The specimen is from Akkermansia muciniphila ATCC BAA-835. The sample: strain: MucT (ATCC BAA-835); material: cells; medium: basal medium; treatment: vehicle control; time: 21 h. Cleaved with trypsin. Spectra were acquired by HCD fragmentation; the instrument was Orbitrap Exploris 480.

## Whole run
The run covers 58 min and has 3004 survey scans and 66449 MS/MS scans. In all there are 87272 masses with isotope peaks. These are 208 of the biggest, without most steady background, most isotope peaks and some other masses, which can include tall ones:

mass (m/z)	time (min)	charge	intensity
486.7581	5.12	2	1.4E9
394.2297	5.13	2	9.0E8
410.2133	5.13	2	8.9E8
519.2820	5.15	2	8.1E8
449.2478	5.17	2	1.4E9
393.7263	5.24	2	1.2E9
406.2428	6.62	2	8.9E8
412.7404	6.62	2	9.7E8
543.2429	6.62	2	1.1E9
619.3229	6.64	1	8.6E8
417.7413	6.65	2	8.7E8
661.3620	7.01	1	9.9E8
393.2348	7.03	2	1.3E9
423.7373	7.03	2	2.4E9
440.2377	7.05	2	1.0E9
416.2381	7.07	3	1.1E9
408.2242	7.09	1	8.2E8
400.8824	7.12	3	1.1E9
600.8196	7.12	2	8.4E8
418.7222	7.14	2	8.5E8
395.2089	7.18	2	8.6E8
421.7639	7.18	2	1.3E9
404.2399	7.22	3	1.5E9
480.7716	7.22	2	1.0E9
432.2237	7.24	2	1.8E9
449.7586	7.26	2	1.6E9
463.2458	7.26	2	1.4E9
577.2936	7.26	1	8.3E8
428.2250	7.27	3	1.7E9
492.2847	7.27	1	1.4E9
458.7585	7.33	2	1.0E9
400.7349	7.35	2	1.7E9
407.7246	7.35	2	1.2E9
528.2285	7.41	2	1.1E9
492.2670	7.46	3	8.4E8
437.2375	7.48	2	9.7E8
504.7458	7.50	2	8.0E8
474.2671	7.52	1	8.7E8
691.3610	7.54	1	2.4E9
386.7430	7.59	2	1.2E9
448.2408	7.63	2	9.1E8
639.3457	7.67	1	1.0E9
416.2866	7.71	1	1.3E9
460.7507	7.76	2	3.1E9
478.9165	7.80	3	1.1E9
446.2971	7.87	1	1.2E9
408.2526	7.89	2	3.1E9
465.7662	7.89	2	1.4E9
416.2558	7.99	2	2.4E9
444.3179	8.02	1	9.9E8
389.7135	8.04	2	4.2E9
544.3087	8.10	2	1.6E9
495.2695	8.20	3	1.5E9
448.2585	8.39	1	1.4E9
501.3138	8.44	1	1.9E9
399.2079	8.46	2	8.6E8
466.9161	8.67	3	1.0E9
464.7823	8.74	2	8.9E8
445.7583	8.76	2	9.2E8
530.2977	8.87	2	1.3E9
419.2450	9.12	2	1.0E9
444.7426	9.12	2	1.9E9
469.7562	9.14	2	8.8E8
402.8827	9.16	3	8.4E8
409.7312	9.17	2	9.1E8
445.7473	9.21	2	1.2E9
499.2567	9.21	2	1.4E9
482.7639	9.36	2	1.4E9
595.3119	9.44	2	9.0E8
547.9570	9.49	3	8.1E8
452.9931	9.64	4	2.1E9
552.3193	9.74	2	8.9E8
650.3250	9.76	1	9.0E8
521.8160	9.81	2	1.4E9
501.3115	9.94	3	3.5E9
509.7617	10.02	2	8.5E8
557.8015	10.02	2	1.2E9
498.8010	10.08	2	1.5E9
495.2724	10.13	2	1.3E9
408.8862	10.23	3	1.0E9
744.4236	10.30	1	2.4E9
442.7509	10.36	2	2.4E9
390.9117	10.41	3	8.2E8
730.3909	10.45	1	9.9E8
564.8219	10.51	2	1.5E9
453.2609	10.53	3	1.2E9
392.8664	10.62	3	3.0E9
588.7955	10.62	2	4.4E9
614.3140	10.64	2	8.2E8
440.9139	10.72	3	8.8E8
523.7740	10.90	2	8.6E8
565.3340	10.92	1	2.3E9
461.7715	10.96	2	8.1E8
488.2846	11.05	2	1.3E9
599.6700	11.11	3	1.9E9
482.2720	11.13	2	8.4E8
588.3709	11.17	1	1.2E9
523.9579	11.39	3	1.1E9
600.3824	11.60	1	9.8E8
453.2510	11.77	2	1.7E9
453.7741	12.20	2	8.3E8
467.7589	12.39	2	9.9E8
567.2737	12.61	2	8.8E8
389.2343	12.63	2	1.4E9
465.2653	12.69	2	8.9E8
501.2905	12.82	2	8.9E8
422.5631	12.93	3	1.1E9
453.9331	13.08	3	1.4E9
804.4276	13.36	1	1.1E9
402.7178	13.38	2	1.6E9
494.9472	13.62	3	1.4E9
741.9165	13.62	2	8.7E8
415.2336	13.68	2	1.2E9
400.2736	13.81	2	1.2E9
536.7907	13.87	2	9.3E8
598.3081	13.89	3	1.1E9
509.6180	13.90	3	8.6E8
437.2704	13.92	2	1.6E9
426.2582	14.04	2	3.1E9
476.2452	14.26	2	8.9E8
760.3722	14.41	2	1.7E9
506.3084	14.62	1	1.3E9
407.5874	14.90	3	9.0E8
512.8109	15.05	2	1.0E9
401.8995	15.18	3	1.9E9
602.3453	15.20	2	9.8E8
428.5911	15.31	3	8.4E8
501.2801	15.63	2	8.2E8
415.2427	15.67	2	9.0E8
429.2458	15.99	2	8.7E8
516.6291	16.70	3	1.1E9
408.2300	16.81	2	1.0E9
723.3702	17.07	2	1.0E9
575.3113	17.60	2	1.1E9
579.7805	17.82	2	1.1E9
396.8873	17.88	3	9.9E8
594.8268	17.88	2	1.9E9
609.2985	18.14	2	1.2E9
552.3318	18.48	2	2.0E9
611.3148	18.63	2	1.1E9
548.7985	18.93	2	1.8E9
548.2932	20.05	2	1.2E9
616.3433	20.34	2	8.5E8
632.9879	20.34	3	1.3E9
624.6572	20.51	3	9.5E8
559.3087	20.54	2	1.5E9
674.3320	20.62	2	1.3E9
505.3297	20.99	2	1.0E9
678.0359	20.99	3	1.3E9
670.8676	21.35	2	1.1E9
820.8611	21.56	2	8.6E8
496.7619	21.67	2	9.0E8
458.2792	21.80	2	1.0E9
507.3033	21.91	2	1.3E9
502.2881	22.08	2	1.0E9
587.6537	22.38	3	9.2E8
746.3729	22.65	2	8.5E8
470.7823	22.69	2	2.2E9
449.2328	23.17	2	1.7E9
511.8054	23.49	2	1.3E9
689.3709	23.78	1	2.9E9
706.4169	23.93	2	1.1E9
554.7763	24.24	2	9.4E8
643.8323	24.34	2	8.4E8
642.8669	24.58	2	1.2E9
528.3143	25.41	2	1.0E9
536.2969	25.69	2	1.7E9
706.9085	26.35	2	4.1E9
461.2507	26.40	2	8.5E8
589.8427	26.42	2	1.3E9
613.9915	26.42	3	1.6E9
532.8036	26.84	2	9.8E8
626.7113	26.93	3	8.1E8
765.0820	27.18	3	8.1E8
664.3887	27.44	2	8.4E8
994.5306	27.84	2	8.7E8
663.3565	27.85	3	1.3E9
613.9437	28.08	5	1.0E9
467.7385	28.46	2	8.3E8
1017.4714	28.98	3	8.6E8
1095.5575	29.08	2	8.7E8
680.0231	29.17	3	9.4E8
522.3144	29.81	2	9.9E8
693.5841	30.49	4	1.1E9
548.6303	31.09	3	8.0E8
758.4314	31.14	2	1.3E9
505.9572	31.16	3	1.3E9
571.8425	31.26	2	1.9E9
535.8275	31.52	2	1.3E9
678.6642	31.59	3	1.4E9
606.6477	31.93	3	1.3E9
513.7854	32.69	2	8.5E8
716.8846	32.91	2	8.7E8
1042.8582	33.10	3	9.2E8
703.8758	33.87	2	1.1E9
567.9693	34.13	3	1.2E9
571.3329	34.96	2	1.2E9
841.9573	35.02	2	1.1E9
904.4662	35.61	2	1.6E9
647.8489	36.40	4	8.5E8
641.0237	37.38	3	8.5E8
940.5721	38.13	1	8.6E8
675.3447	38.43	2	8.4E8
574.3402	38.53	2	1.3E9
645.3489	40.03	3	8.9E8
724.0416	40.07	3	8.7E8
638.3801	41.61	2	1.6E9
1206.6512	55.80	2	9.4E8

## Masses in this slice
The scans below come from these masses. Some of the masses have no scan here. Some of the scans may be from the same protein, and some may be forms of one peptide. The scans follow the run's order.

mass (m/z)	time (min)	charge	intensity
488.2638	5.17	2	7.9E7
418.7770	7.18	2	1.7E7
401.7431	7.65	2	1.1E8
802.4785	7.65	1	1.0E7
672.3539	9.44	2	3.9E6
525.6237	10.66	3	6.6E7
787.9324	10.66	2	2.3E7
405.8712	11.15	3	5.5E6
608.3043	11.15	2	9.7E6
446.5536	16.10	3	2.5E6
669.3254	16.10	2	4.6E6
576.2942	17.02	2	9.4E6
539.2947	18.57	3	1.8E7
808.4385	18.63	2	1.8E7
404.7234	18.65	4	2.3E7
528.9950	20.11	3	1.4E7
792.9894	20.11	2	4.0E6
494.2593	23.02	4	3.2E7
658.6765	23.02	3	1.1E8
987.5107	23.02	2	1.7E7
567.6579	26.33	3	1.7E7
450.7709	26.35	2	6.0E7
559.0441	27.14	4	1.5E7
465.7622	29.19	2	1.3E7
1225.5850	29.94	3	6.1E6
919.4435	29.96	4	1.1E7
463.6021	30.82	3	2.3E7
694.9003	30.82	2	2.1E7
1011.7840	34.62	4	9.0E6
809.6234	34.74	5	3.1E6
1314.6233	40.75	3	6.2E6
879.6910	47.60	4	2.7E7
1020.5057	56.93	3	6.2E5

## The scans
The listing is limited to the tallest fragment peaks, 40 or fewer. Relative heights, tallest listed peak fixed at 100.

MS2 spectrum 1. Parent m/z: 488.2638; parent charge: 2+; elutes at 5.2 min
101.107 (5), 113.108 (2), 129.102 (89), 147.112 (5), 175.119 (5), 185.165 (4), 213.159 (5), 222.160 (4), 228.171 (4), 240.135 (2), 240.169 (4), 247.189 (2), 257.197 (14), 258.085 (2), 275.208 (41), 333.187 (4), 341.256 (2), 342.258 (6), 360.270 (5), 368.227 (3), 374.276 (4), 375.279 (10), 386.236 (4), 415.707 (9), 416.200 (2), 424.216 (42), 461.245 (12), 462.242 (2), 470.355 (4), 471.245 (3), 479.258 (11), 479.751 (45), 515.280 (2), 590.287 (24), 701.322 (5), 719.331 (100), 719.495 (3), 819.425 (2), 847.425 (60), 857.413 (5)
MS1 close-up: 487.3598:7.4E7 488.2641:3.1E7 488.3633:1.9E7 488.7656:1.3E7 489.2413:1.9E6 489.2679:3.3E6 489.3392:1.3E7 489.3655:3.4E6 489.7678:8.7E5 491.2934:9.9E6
Peptide candidates:
1) KKEEQASR (99%)
Fragment ions: a1 (101.11) | y1 (175.12) | b2-NH3 (240.17) | b2 (257.20) | y3 (333.19) | b3-H2O (368.23) | b3 (386.24) | y7-NH3^2 (415.71) | y7^2 (424.22) | y4 (461.25) | prec-H2O^2 (479.26) | prec-NH3^2 (479.75) | b4 (515.28) | y5 (590.29) | y6-H2O (701.32) | y6 (719.33) | y7 (847.43)

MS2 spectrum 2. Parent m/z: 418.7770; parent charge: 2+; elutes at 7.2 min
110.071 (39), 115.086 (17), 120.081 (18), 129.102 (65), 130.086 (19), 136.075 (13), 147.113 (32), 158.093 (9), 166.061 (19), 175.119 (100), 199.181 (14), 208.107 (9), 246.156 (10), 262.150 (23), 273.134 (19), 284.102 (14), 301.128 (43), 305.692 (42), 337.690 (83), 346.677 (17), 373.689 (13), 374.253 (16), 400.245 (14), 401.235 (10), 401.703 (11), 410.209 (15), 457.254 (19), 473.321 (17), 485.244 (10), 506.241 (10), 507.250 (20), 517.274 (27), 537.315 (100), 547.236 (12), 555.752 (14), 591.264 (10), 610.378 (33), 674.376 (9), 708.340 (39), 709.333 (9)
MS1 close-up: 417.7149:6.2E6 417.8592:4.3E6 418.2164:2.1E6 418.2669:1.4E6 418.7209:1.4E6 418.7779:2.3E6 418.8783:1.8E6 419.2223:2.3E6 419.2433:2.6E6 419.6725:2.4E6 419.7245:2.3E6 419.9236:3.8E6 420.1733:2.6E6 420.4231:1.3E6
Peptide candidates:
1) IIHAVRK (95%)
Fragment ions: Imm-H (110.07) | y1-H2O (129.10) | y1-NH3 (130.09) | y1 (147.11) | a2 (199.18) | y5^2 (305.69) | y4 (473.32) | y5 (610.38)

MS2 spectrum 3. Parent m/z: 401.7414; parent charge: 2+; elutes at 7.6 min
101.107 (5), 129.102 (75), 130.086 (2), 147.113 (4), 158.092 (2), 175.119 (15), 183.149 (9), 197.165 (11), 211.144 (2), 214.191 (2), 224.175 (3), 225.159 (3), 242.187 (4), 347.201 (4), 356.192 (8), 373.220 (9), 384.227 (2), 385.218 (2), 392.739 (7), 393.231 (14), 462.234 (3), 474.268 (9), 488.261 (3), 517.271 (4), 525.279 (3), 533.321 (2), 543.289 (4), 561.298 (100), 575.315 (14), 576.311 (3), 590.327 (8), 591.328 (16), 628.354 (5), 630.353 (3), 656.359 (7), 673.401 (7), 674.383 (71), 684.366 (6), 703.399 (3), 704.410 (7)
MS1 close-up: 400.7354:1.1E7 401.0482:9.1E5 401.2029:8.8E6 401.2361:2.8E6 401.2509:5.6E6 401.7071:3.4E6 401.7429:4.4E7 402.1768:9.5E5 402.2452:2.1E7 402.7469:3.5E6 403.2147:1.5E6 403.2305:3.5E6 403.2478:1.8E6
Peptide candidates:
1) KLSTPTR (99%)
Fragment ions: a1 (101.11) | y1-NH3 (158.09) | y1 (175.12) | a2 (214.19) | b2-H2O (224.18) | b2-NH3 (225.16) | b2 (242.19) | y3-NH3 (356.19) | y3 (373.22) | prec-H2O^2 (392.74) | prec-NH3^2 (393.23) | y4 (474.27) | y5-H2O (543.29) | y5 (561.30) | y6 (674.38)

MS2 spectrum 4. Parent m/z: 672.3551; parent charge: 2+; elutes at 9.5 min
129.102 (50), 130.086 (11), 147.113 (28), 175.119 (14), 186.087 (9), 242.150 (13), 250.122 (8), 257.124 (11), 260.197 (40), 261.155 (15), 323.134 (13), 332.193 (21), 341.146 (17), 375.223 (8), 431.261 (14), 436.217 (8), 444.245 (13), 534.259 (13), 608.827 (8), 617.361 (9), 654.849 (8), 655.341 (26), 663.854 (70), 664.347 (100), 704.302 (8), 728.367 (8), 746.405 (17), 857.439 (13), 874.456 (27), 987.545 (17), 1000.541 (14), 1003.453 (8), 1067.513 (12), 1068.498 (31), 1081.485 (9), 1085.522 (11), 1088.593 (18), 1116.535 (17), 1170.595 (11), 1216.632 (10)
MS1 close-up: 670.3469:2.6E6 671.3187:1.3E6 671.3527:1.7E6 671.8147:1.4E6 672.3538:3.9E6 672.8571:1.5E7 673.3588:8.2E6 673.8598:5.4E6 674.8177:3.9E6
Peptide candidates:
1) KVLEAVHTTDCK (90%)
Fragment ions: y1-H2O (129.10) | y1-NH3 (130.09) | y1 (147.11) | y2 (250.12) | y6 (704.30) | y9 (1003.45) | y10 (1116.54)

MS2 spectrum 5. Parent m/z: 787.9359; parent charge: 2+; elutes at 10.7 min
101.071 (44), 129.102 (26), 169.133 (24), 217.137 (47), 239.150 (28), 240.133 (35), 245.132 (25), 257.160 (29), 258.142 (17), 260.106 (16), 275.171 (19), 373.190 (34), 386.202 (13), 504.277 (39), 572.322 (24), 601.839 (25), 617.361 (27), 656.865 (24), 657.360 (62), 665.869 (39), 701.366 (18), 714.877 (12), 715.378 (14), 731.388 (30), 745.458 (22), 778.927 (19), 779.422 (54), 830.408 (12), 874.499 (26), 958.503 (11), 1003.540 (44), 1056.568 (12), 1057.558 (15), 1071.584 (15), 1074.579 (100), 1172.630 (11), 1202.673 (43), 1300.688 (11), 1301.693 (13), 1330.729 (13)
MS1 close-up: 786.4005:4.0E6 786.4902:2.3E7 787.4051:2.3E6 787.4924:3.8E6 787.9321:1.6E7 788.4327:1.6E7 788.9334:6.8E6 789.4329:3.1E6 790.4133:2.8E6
Peptide candidates:
1) LMQKAEEKLTQQK (99%)
Fragment ions: Imm-Q (101.07) | y1-H2O (129.10) | a2 (217.14) | b2 (245.13) | y2-H2O (257.16) | y2-NH3 (258.14) | internal-MQ (260.11) | y2 (275.17) | b3 (373.19) | y3-NH3 (386.20) | y4 (504.28) | b5 (572.32) | y10^2 (601.84) | y5 (617.36) | y11-H2O^2 (656.87) | y11-NH3^2 (657.36) | y11^2 (665.87) | b6 (701.37) | b12^2 (714.88) | b12^2 iso1 (715.38) | y12^2 (731.39) | y6 (745.46) | prec-H2O^2 (778.93) | prec-NH3^2 (779.42) | b7 (830.41) | y7 (874.50) | b8 (958.50) | y8 (1003.54) | y9-H2O (1056.57) | y9-NH3 (1057.56) | b9 (1071.58) | y9 (1074.58) | b10 (1172.63) | y10 (1202.67) | b11 (1300.69) | b11 iso1 (1301.69) | y11 (1330.73)

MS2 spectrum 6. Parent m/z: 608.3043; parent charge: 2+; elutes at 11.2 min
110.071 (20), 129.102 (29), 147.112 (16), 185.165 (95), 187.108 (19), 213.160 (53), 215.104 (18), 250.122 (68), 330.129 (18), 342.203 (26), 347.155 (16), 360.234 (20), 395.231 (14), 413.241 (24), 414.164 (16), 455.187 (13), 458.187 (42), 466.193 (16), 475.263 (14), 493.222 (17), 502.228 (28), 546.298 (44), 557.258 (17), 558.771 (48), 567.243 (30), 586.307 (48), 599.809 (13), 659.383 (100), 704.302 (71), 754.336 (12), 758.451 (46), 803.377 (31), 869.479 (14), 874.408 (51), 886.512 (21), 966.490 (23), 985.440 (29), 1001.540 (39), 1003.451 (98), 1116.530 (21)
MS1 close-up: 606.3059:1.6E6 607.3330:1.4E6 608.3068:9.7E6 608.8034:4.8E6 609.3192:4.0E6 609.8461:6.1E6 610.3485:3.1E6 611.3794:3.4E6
Against scan 4, the neutral mass is about 128.10 Da lighter. The peaks in common include scan 4's y1, y2, y6, y9 and y10.
Peptide candidates:
1) VLEAVHTTDCK (99%)
Fragment ions: Imm-H (110.07) | y1-H2O (129.10) | y1 (147.11) | a2 (185.17) | b2 (213.16) | y2 (250.12) | b3 (342.20) | b4-H2O (395.23) | b4 (413.24) | internal-HTTD (455.19) | y4 (466.19) | y9-H2O^2 (493.22) | y9^2 (502.23) | y10^2 (558.77) | y5 (567.24) | y6 (704.30) | y7 (803.38) | y8 (874.41) | b9 (966.49) | y9-H2O (985.44) | y9 (1003.45) | y10 (1116.53)

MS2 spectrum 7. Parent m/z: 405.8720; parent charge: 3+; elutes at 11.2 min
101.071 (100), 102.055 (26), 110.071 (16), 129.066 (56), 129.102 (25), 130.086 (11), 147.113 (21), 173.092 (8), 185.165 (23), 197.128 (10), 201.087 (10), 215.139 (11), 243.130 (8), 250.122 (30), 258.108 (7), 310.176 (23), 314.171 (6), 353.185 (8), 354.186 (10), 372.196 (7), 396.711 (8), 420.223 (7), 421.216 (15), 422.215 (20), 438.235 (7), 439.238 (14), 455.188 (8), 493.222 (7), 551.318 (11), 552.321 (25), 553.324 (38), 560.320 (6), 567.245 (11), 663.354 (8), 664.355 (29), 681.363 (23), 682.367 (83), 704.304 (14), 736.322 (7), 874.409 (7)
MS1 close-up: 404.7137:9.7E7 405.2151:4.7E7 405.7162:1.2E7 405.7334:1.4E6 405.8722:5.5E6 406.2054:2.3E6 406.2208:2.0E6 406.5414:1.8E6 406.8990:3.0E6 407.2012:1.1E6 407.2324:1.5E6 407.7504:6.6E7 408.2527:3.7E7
The same neutral mass as scan 6, at another charge and at about the same time. Shared peaks include scan 6's y1, y2, y5, y6 and y8.
Peptide candidates:
1) VLEAVHTTDCK (99%)
Fragment ions: Imm-E (102.06) | Imm-H (110.07) | y1-H2O (129.10) | y1-NH3 (130.09) | y1 (147.11) | a2 (185.17) | y2 (250.12) | y9-H2O^2 (493.22) | y5 (567.25) | y6 (704.30) | y8 (874.41)

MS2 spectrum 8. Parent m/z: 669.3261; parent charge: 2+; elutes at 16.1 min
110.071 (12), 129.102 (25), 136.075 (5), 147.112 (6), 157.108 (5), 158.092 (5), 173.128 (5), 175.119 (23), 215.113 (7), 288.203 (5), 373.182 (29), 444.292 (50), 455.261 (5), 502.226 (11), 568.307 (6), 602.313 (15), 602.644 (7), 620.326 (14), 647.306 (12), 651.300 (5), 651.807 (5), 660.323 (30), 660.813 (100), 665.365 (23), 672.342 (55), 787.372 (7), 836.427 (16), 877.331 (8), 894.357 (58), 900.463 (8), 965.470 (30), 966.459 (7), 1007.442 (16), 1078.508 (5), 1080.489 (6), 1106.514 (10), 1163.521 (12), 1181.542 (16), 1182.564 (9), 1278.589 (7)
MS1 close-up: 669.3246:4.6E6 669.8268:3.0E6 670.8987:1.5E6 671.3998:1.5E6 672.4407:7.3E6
Peptide candidates:
1) RTDEYGGDLVGR (99%)
Fragment ions: Imm-Y (136.08) | y1-H2O (157.11) | y1-NH3 (158.09) | y1 (175.12) | y2-NH3 (215.11) | b3 (373.18) | y4 (444.29) | b4 (502.23) | prec-H2O^2 (660.32) | prec-NH3^2 (660.81) | y8 (836.43) | b8-NH3 (877.33) | b8 (894.36) | y9 (965.47) | b9 (1007.44) | a10 (1078.51) | y10 (1080.49) | b10 (1106.51) | b11 (1163.52) | y11 (1181.54)

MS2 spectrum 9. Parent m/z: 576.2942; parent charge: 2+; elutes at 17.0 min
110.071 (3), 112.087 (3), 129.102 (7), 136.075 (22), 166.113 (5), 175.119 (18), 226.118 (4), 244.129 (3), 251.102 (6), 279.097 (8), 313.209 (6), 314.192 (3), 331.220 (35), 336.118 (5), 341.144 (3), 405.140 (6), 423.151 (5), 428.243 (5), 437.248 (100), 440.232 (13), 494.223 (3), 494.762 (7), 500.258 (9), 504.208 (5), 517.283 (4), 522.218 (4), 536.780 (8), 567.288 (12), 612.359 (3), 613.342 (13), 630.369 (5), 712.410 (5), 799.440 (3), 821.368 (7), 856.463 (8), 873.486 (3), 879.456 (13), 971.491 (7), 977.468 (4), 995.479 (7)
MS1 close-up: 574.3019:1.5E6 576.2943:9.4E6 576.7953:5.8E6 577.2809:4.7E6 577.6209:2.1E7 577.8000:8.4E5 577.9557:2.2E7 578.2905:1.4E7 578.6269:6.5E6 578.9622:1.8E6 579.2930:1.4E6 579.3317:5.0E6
Peptide candidates: none found

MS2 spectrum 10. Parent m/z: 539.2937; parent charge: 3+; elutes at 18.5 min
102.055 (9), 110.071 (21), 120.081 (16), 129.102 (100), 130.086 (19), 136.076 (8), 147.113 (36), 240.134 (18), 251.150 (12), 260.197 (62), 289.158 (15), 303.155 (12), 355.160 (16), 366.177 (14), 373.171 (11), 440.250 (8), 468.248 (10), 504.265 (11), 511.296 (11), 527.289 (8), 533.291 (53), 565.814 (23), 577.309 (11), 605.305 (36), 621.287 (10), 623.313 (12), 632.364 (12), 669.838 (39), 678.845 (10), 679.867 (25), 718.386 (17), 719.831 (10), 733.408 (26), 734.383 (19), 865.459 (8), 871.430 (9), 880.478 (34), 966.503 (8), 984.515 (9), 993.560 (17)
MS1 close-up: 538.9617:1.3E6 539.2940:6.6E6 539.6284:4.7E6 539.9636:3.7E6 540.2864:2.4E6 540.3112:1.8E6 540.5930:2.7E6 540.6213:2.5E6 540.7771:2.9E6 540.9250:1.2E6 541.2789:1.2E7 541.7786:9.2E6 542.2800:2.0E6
Peptide candidates:
1) EKDIHLFTKEDLK (99%)
Fragment ions: a1 (102.06) | Imm-H (110.07) | Imm-F (120.08) | y1-H2O (129.10) | y1-NH3 (130.09) | y1 (147.11) | b2-H2O (240.13) | internal-IH (251.15) | y2 (260.20) | b5-H2O^2 (303.16) | b3-H2O (355.16) | internal-DIH (366.18) | b3 (373.17) | b4-H2O (468.25) | y4 (504.27) | prec-H2O^3 (533.29) | y9^2 (565.81) | b5-H2O (605.31) | b5 (623.31) | y5 (632.36) | b11-H2O^2 (669.84) | b11^2 (678.85) | y11^2 (679.87) | b6-H2O (718.39) | y6 (733.41) | b7-H2O (865.46) | y7 (880.48) | b8-H2O (966.50) | b8 (984.52) | y8 (993.56)

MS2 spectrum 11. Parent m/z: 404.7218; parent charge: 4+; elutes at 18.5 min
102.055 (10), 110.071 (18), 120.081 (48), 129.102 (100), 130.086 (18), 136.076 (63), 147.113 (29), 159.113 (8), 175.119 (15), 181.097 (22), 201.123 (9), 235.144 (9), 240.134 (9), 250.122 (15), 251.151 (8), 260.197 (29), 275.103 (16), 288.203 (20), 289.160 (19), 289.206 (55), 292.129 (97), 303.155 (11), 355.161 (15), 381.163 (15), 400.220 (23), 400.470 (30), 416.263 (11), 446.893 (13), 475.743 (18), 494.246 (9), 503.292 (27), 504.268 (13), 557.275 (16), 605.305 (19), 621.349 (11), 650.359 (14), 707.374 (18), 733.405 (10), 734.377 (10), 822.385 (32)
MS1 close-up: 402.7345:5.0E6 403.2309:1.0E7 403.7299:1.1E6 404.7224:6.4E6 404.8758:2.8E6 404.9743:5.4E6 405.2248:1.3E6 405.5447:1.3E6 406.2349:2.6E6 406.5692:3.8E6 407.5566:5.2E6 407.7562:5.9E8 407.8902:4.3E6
The same neutral mass as scan 10, at another charge and at about the same time. Shared peaks include scan 10's y1, y2, y4 and y6.
Peptide candidates:
1) EKDIHLFTKEDLK (90%)
Fragment ions: a1 (102.06) | Imm-H (110.07) | Imm-F (120.08) | y1-H2O (129.10) | y1-NH3 (130.09) | y1 (147.11) | b2-H2O (240.13) | y2 (260.20) | b5-H2O^2 (303.16) | b3-H2O (355.16) | prec-H2O^4 (400.22) | prec-NH3^4 (400.47) | y4 (504.27) | b5-H2O (605.31) | y6 (733.41)

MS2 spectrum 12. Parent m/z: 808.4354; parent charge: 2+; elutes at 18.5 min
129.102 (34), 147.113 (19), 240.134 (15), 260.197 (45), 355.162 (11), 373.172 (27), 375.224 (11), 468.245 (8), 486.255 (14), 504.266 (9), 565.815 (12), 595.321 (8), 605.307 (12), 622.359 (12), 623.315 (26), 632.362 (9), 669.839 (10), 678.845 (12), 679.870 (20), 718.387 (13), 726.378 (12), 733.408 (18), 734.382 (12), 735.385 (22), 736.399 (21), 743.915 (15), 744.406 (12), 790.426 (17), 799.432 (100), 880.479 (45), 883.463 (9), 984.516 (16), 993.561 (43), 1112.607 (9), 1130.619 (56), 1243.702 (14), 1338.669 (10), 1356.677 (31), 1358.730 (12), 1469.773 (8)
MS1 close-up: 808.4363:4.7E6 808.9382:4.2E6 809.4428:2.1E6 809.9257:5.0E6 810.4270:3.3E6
Same neutral mass as scan 11, at another charge and at about the same time. Shared peaks include scan 11's y1, y2, y4 and y6.
Peptide candidates:
1) EKDIHLFTKEDLK (99%)
Fragment ions: y1-H2O (129.10) | y1 (147.11) | b2-H2O (240.13) | y2 (260.20) | b3-H2O (355.16) | b3 (373.17) | y3 (375.22) | b4-H2O (468.25) | b4 (486.26) | y4 (504.27) | y9^2 (565.82) | a5 (595.32) | b5-H2O (605.31) | y10^2 (622.36) | b5 (623.32) | y5 (632.36) | b11-H2O^2 (669.84) | b11^2 (678.85) | y11^2 (679.87) | b6-H2O (718.39) | b12-H2O^2 (726.38) | y6 (733.41) | b12^2 (735.39) | b6 (736.40) | y12^2 (743.92) | prec-H2O^2 (799.43) | y7 (880.48) | b7 (883.46) | b8 (984.52) | y8 (993.56) | b9 (1112.61) | y9 (1130.62) | y10 (1243.70) | b11-H2O (1338.67) | b11 (1356.68) | y11 (1358.73) | b12 (1469.77)

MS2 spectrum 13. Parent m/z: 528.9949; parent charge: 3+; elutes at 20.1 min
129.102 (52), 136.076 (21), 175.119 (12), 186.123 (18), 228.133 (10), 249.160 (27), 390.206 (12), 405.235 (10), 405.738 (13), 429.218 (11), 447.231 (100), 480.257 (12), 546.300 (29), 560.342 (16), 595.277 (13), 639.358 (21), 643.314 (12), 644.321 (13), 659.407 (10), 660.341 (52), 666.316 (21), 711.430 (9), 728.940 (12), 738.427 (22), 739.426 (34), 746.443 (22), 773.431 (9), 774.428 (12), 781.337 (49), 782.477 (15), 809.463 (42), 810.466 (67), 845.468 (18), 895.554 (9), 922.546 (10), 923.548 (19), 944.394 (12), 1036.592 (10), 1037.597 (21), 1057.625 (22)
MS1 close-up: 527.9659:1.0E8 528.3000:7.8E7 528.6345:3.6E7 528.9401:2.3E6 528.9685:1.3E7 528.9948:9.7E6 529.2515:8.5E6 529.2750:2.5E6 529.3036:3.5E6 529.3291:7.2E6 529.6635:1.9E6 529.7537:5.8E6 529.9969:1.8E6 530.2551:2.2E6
Peptide candidates:
1) KLTGKPTISVGSVGLK (90%)
Fragment ions: y1-H2O (129.10) | y6 (560.34) | y7 (659.41) | b15-NH3^2 (711.43) | y15^2 (728.94) | y8 (746.44) | y11 (1057.63)
Looks chimeric with: ANSRPIVALNVGSQR, 3+, precursor 527.97. Ions: y1 (175.12) | b4 (429.22) | y4 (447.23) | y5 (546.30) | b6 (639.36) | y6 (660.34) | b7 (738.43) | y7 (773.43) | b8 (809.46) | b9 (922.55) | b10 (1036.59)

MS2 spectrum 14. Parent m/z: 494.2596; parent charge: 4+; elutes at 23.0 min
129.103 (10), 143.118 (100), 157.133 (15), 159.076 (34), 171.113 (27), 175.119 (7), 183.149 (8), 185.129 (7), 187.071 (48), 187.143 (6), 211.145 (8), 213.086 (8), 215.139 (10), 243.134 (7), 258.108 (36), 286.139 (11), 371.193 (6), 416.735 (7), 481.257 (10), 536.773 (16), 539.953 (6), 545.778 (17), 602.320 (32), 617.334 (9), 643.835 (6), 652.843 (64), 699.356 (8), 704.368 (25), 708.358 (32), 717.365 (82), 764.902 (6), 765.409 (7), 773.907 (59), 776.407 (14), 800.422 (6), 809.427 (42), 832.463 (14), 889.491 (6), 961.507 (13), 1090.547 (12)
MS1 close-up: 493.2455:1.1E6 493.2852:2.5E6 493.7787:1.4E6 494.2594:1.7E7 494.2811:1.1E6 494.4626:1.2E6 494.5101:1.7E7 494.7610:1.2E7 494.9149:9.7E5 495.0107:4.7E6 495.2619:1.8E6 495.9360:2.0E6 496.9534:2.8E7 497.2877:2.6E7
Peptide candidates:
1) AVDAALETLEEKSGKQER (99%)
Fragment ions: a2 (143.12) | internal-AL-CO (157.13) | internal-DA-CO (159.08) | b2 (171.11) | y1 (175.12) | internal-AL (185.13) | internal-DA (187.07) | internal-TL-CO (187.14) | internal-TL (215.14) | internal-LE (243.13) | internal-QE (258.11) | b3 (286.14) | internal-DAAL (371.19) | y7^2 (416.74) | y8^2 (481.26) | y9-H2O^2 (536.77) | y14^3 (539.95) | y9^2 (545.78) | y10^2 (602.32) | y5 (617.33) | y11-H2O^2 (643.84) | y11^2 (652.84) | y6 (704.37) | y12-H2O^2 (708.36) | y12^2 (717.37) | y13-H2O^2 (764.90) | y13-H2O^2 iso1 (765.41) | y13^2 (773.91) | y14-H2O^2 (800.42) | y14^2 (809.43) | y7 (832.46) | y8 (961.51) | y9 (1090.55)

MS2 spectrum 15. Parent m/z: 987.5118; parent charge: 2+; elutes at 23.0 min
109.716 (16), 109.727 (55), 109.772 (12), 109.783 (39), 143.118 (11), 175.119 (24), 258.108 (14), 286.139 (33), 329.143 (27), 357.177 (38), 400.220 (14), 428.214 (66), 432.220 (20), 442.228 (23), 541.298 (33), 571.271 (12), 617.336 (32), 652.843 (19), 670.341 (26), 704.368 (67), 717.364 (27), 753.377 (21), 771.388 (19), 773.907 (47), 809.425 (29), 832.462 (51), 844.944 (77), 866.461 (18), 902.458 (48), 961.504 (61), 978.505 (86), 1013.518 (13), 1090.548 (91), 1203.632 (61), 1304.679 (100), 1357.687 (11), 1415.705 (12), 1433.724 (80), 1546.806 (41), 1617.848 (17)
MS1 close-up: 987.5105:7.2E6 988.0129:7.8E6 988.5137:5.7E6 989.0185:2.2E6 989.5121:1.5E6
The same neutral mass as scan 14, at another charge and at about the same time. Recurring here: that scan's y6, y7, y8, y9, y11^2, y12^2, y13^2 and y14^2.
Peptide candidates:
1) AVDAALETLEEKSGKQER (99%)
Fragment ions: a2 (143.12) | y1 (175.12) | internal-QE (258.11) | b3 (286.14) | b4 (357.18) | a5 (400.22) | b5 (428.21) | y3 (432.22) | b6 (541.30) | y5 (617.34) | y11^2 (652.84) | b7 (670.34) | y6 (704.37) | y12^2 (717.36) | b8-H2O (753.38) | b8 (771.39) | y13^2 (773.91) | y14^2 (809.43) | y7 (832.46) | y15^2 (844.94) | b9-H2O (866.46) | y16^2 (902.46) | y8 (961.50) | prec-H2O^2 (978.51) | b10 (1013.52) | y9 (1090.55) | y10 (1203.63) | y11 (1304.68) | b13 (1357.69) | y12-H2O (1415.71) | y12 (1433.72) | y13 (1546.81) | y14 (1617.85)

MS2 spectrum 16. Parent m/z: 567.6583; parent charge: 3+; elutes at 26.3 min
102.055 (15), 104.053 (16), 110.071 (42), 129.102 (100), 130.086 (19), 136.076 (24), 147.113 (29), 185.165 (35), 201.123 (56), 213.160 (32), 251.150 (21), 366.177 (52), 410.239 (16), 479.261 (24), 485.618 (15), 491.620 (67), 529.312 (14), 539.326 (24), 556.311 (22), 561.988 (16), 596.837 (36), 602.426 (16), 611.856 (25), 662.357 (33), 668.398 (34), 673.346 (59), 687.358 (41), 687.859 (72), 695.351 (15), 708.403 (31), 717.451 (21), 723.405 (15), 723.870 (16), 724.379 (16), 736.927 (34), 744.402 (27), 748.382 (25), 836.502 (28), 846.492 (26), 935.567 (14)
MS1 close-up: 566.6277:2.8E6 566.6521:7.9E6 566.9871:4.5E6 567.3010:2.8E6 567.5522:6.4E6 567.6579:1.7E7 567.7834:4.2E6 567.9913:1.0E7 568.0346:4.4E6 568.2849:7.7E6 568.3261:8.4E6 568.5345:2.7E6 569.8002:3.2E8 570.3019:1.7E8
Peptide candidates:
1) DIHLFTKEDLKTLK (99%)
Fragment ions: Imm-E (102.06) | Imm-H (110.07) | y1-H2O (129.10) | y1-NH3 (130.09) | y1 (147.11) | a2 (201.12) | b3 (366.18) | b4 (479.26) | y12^3 (491.62) | y9-H2O^2 (529.31) | prec-NH3^3 (561.99) | y5 (602.43) | y10^2 (611.86) | b11-NH3^2 (662.36) | y11^2 (668.40) | y6 (717.45) | y12^2 (736.93) | y7 (846.49)
Looks chimeric with: KALNECNGDMDAAVKYLREK, 4+, precursor 567.78. Ions: b5 (556.31) | y5 (708.40) | y6 (836.50) | y7 (935.57)

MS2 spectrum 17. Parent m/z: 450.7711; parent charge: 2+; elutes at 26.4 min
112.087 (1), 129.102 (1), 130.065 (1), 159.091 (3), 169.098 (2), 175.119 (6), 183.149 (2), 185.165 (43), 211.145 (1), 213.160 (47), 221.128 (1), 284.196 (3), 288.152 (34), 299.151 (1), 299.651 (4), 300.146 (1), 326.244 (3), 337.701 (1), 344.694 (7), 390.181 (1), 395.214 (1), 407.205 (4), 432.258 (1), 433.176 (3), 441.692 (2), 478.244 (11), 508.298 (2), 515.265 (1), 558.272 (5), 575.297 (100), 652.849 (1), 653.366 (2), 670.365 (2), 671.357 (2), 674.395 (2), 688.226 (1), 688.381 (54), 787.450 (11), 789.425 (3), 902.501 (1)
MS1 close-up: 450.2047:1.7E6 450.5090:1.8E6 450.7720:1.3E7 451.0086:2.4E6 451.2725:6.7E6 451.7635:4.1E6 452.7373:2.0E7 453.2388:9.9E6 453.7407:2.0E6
Peptide candidates:
1) IVLPAMTR (50%)
2) LVLPAMTR (50%)
Fragment ions (first sequence): Imm-R-NH3 (112.09) | internal-PA (169.10) | y1 (175.12) | internal-LP-CO (183.15) | a2 (185.17) | internal-LP (211.15) | b2 (213.16) | y5^2 (288.15) | b3 (326.24) | y6^2 (344.69) | y3-NH3 (390.18) | y3 (407.21) | y4 (478.24) | y5-NH3 (558.27) | y5 (575.30) | y6-H2O (670.37) | y6-NH3 (671.36) | y6 (688.38) | y7 (787.45)

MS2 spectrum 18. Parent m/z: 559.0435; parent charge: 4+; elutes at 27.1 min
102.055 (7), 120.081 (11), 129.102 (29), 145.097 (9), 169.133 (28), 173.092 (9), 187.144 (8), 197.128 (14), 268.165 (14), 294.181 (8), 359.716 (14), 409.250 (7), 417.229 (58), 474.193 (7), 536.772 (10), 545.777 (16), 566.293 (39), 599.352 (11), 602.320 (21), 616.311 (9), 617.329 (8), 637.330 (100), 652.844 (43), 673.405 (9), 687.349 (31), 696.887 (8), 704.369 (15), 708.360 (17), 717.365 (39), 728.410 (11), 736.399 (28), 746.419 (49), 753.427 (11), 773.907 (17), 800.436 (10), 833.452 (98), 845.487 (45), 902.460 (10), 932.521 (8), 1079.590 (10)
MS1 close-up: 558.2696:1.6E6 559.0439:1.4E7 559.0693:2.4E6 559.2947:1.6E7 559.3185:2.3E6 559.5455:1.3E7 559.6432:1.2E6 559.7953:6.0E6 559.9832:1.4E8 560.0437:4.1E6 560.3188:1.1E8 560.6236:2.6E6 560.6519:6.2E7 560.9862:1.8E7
Relative to scan 14, the neutral mass is about 259.14 Da heavier. Shared peaks include scan 14's y6, y9^2, y10^2, y11^2, y12^2 and y13^2.
Peptide candidates:
1) MKAVDAALETLEEKSGKQER (90%)
Fragment ions: Imm-E (102.06) | y9-H2O^2 (536.77) | y9^2 (545.78) | y10^2 (602.32) | b6 (616.31) | y11^2 (652.84) | b7 (687.35) | y6 (704.37) | y12-H2O^2 (708.36) | y12^2 (717.37) | y13^2 (773.91) | b8 (800.44) | y16^2 (902.46)
Looks chimeric with: ATIANKFVPVAGGSAFK, 3+, precursor 559.98. Ions: b2 (173.09) | y2 (294.18) | y6 (566.29) | b6 (599.35) | y7 (637.33) | y8 (736.40) | b7 (746.42) | y9 (833.45) | b8 (845.49) | y10 (932.52) | y11 (1079.59)

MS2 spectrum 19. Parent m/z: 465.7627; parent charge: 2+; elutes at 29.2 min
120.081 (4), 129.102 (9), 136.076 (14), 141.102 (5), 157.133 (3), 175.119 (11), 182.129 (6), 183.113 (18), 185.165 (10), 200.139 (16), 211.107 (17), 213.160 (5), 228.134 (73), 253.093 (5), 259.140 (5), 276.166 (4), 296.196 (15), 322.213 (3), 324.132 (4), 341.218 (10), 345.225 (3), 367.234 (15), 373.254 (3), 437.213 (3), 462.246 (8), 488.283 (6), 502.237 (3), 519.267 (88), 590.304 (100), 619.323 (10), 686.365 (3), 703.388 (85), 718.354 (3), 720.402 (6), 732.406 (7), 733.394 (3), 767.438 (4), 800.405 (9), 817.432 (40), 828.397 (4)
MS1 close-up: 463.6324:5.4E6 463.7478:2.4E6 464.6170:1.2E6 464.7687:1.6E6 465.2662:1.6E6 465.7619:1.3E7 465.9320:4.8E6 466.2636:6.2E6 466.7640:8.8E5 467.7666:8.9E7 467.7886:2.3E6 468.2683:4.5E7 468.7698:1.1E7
Peptide candidates:
1) LNLAGWTR (99%)
Fragment ions: y1 (175.12) | a2 (200.14) | b2-NH3 (211.11) | b2 (228.13) | y2-NH3 (259.14) | y2 (276.17) | b3 (341.22) | y3 (462.25) | y4-NH3 (502.24) | y4 (519.27) | y5 (590.30) | y6-NH3 (686.37) | y6 (703.39) | y7-NH3 (800.41) | y7 (817.43)

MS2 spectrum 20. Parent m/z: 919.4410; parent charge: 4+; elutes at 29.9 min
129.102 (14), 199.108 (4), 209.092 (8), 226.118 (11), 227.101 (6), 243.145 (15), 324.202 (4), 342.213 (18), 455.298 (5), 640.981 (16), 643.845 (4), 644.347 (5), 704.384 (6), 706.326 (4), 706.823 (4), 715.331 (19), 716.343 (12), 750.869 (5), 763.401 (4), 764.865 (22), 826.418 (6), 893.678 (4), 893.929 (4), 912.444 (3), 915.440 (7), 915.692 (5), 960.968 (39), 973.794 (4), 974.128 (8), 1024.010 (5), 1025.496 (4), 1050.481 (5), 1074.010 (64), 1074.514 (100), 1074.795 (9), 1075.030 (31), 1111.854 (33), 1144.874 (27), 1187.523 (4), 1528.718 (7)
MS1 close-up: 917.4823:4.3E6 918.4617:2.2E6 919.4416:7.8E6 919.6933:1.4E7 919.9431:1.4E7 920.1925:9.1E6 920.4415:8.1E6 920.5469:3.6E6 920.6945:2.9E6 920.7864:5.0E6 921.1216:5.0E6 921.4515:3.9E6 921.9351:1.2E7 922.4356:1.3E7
Peptide candidates:
1) NKVLADDDRDESAVPEPGDEDLLASAEYRELSR (90%)
Fragment ions: internal-PE-CO (199.11) | internal-PE-H2O (209.09) | b2-NH3 (226.12) | internal-PE (227.10) | b2 (243.15) | b3-H2O (324.20) | b3 (342.21) | b4 (455.30) | y17^3 (640.98) | y12^2 (704.38) | b13-H2O^2 (706.33) | b13-NH3^2 (706.82) | b13^2 (715.33) | y19^3 (716.34) | b14^2 (764.87) | y14^2 (826.42) | y16^2 (912.44) | y17^2 (960.97) | y26^3 (973.79) | y26^3 iso1 (974.13) | y18^2 (1025.50) | y28^3 (1050.48) | y19^2 (1074.01) | y19^2 iso1 (1074.51) | y30^3 (1111.85) | y31^3 (1144.87) | b14 (1528.72)

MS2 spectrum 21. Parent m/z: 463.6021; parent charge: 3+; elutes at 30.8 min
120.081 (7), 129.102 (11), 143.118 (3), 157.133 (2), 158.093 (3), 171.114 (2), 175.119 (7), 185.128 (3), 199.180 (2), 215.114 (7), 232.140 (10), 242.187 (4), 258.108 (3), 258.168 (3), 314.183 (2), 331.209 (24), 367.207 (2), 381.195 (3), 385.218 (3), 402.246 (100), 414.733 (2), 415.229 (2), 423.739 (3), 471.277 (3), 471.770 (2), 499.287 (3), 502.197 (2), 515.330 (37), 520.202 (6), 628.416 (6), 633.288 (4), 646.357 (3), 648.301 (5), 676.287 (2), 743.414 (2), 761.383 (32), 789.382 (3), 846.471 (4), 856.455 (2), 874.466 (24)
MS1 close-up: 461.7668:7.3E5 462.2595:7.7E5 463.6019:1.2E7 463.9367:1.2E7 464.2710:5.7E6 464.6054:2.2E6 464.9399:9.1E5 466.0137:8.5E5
Peptide candidates:
1) LKAGEFDLIAVGR (98%)
Fragment ions: Imm-F (120.08) | internal-AV-CO (143.12) | internal-IA-CO (157.13) | y1-NH3 (158.09) | internal-AV (171.11) | y1 (175.12) | internal-IA (185.13) | y2-NH3 (215.11) | y2 (232.14) | b2 (242.19) | internal-AGE (258.11) | y5^2 (258.17) | y3-NH3 (314.18) | y3 (331.21) | b7^2 (381.20) | y4-NH3 (385.22) | y4 (402.25) | b5 (499.29) | y5 (515.33) | y6 (628.42) | b6 (646.36) | b7 (761.38) | a8 (846.47) | b8-H2O (856.46) | b8 (874.47)

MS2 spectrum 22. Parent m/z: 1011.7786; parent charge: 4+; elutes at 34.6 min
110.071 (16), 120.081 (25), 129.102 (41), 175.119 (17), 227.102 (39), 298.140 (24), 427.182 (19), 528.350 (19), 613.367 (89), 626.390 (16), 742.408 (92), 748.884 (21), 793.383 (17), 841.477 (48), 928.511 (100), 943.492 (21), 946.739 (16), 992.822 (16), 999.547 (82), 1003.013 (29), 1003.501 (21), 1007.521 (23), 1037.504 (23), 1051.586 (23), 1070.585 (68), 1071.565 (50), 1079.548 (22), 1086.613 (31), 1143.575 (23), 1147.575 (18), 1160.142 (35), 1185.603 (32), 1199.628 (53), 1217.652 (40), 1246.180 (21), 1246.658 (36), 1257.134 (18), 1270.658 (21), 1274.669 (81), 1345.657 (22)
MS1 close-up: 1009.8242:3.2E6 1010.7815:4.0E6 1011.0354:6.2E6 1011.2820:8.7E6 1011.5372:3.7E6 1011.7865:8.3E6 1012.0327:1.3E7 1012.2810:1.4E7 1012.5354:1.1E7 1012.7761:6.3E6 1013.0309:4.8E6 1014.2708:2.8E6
Peptide candidates:
1) KLTGKPTISVGSVGLKGDFTNAFDGGPEAEAASVEPLVER (90%)
Fragment ions: Imm-F (120.08) | y1 (175.12) | internal-PE (227.10) | internal-PEA (298.14) | internal-PEAE (427.18) | b5 (528.35) | y5 (613.37) | y6 (742.41) | y14^2 (748.88) | y7 (841.48) | y8 (928.51) | y9 (999.55) | prec-NH3^4 (1007.52) | y10 (1070.59) | b22^2 (1086.61) | b23^2 (1160.14) | y11 (1199.63) | b24^2 (1217.65) | y12 (1270.66) | b26^2 (1274.67)

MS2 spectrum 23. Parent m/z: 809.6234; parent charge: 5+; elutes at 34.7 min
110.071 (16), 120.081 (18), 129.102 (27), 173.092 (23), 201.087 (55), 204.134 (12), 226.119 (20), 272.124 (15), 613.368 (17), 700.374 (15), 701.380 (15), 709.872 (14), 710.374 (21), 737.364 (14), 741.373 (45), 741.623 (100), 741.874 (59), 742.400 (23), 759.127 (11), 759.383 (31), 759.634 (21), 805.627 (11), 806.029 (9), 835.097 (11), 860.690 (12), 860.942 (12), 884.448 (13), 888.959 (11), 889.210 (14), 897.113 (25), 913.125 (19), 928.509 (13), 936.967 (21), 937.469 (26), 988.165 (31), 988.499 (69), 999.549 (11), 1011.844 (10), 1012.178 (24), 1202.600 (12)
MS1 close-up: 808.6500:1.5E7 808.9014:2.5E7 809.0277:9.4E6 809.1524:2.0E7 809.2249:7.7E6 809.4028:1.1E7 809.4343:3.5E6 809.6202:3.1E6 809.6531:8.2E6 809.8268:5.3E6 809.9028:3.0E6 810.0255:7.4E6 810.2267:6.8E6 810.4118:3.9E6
The same neutral mass as scan 22, at another charge and at about the same time. Shared peaks include that scan's y5, y6, y8 and y9.
Peptide candidates:
1) KLTGKPTISVGSVGLKGDFTNAFDGGPEAEAASVEPLVER (60%)
2) something else (40%)
Fragment ions: Imm-F (120.08) | y5 (613.37) | y6 (742.40) | prec-H2O^5 (806.03) | y8 (928.51) | y18^2 (936.97) | y18^2 iso1 (937.47) | y29^3 (988.17) | y29^3 iso1 (988.50) | y9 (999.55)

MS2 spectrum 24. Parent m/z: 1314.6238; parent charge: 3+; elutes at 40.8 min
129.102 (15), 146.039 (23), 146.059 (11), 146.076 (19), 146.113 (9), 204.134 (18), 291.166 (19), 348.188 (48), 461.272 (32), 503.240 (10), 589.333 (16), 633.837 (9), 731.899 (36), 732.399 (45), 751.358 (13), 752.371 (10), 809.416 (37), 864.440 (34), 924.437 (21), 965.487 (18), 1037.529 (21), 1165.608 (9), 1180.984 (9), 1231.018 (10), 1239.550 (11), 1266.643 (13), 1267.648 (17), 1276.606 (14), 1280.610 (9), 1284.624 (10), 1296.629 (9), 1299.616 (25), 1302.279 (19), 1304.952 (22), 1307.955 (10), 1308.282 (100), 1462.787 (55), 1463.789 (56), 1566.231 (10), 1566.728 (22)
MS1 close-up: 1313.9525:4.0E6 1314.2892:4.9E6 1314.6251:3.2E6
Peptide candidates: none found

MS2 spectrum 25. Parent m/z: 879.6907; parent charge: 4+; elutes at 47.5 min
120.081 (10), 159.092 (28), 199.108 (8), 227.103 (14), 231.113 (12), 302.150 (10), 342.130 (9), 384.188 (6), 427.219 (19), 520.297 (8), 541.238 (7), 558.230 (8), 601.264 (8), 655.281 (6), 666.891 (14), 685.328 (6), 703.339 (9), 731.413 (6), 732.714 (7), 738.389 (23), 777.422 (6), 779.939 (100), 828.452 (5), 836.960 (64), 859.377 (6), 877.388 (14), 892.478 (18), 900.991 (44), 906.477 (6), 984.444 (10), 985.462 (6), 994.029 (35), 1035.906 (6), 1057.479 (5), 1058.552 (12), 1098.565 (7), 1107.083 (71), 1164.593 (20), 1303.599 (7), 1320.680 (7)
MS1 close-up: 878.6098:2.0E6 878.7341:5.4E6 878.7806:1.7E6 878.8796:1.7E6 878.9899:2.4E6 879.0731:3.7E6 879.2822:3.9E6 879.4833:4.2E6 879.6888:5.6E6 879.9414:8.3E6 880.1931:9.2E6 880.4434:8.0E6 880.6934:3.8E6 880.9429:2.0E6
Peptide candidates: not identified

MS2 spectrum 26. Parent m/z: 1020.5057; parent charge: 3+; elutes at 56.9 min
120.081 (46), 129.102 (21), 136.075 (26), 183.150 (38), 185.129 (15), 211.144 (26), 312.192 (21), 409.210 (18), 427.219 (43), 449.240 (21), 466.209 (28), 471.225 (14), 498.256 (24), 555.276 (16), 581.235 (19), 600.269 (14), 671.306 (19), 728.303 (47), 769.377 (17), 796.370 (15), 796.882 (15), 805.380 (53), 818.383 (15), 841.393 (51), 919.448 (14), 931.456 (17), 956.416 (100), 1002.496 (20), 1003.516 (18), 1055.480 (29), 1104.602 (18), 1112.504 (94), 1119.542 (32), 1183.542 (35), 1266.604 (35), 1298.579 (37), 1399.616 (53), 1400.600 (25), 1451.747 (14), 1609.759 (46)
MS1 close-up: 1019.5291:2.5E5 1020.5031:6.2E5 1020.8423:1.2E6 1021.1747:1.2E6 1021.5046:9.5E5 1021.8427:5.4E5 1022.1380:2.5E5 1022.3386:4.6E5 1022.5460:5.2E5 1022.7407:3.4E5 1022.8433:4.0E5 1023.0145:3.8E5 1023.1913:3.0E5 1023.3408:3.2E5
Peptide candidates:
1) LAYTPMELEAFLAPLTDAGVDIFDCSTR (90%)
Fragment ions: Imm-F (120.08) | Imm-Y (136.08) | internal-PL-CO (183.15) | b2 (185.13) | internal-PL (211.14) | internal-PLT (312.19) | internal-PLTD (427.22) | b4 (449.24) | y4 (466.21) | internal-PMEL (471.23) | internal-PLTDA (498.26) | internal-PLTDAG (555.28) | y5 (581.24) | internal-PMELE (600.27) | internal-PMELEA (671.31) | y6 (728.30) | y15-H2O^2 (796.37) | y15^2 (805.38) | y7 (841.39) | y8 (956.42) | y9 (1055.48) | y10 (1112.50) | b10 (1119.54) | y11 (1183.54) | b11 (1266.60) | y12 (1298.58) | y13 (1399.62) | y15 (1609.76)

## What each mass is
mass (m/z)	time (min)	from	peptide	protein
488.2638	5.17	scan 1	KKEEQASR	Chromosome partition protein Smc (B2UQ08)
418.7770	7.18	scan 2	IIHAVRK	NADH:flavin oxidoreductase/NADH oxidase (B2UNP8)
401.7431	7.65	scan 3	KLSTPTR	NADH:flavin oxidoreductase/NADH oxidase (B2UNP8)
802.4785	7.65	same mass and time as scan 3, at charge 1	KLSTPTR	NADH:flavin oxidoreductase/NADH oxidase (B2UNP8)
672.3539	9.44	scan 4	KVLEAVHTTDCK	NADH:flavin oxidoreductase/NADH oxidase (B2UNP8)
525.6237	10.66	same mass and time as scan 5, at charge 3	LMQKAEEKLTQQK	Chromosome partition protein Smc (B2UQ08)
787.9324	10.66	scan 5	LMQKAEEKLTQQK	Chromosome partition protein Smc (B2UQ08)
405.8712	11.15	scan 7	VLEAVHTTDCK	NADH:flavin oxidoreductase/NADH oxidase (B2UNP8)
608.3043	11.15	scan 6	VLEAVHTTDCK	NADH:flavin oxidoreductase/NADH oxidase (B2UNP8)
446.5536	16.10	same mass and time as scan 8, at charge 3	RTDEYGGDLVGR	NADH:flavin oxidoreductase/NADH oxidase (B2UNP8)
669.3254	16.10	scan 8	RTDEYGGDLVGR	NADH:flavin oxidoreductase/NADH oxidase (B2UNP8)
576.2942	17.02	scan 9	unknown	-
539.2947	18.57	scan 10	EKDIHLFTKEDLK	NADH:flavin oxidoreductase/NADH oxidase (B2UNP8)
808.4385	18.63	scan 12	EKDIHLFTKEDLK	NADH:flavin oxidoreductase/NADH oxidase (B2UNP8)
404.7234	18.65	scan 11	EKDIHLFTKEDLK	NADH:flavin oxidoreductase/NADH oxidase (B2UNP8)
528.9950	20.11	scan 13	KLTGKPTISVGSVGLK	NADH:flavin oxidoreductase/NADH oxidase (B2UNP8)
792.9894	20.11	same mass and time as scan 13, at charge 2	KLTGKPTISVGSVGLK	NADH:flavin oxidoreductase/NADH oxidase (B2UNP8)
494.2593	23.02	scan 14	AVDAALETLEEKSGKQER	Chromosome partition protein Smc (B2UQ08)
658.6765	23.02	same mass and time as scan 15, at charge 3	AVDAALETLEEKSGKQER	Chromosome partition protein Smc (B2UQ08)
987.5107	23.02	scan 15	AVDAALETLEEKSGKQER	Chromosome partition protein Smc (B2UQ08)
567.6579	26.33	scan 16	DIHLFTKEDLKTLK	NADH:flavin oxidoreductase/NADH oxidase (B2UNP8)
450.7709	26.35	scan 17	IVLPAMTR (I or L uncertain)	NADH:flavin oxidoreductase/NADH oxidase (B2UNP8)
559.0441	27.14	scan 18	MKAVDAALETLEEKSGKQER	Chromosome partition protein Smc (B2UQ08)
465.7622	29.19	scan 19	LNLAGWTR	NADH:flavin oxidoreductase/NADH oxidase (B2UNP8)
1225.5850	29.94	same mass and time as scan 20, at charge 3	NKVLADDDRDESAVPEPGDEDLLASAEYRELSR	Chromosome partition protein Smc (B2UQ08)
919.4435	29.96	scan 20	NKVLADDDRDESAVPEPGDEDLLASAEYRELSR	Chromosome partition protein Smc (B2UQ08)
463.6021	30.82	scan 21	LKAGEFDLIAVGR	NADH:flavin oxidoreductase/NADH oxidase (B2UNP8)
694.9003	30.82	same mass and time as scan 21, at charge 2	LKAGEFDLIAVGR	NADH:flavin oxidoreductase/NADH oxidase (B2UNP8)
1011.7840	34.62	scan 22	KLTGKPTISVGSVGLKGDFTNAFDGGPEAEAASVEPLVER	NADH:flavin oxidoreductase/NADH oxidase (B2UNP8)
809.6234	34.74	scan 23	KLTGKPTISVGSVGLKGDFTNAFDGGPEAEAASVEPLVER (uncertain)	NADH:flavin oxidoreductase/NADH oxidase (B2UNP8), if the peptide is right
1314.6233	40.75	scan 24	unknown	-
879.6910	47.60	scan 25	unknown	-
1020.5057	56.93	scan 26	LAYTPMELEAFLAPLTDAGVDIFDCSTR	NADH:flavin oxidoreductase/NADH oxidase (B2UNP8)

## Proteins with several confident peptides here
- Scans 1, 5, 14, 15, 18 and 20: 5 peptides of Chromosome partition protein Smc (Amuc_0706, B2UQ08). These scans cover residues 208-273 and 284-291 of its 349 residues.
- Scans 2, 3, 4, 6, 7, 8, 10, 11, 12, 13, 16, 17, 19, 21, 22 and 26: 13 peptides of NADH:flavin oxidoreductase/NADH oxidase (Amuc_1951, B2UNP8). These scans cover residues 12-26, 85-96, 188-199, 206-212, 236-263, 275-335 and 352-367 of its 367 residues. Scan 23 may belong here too.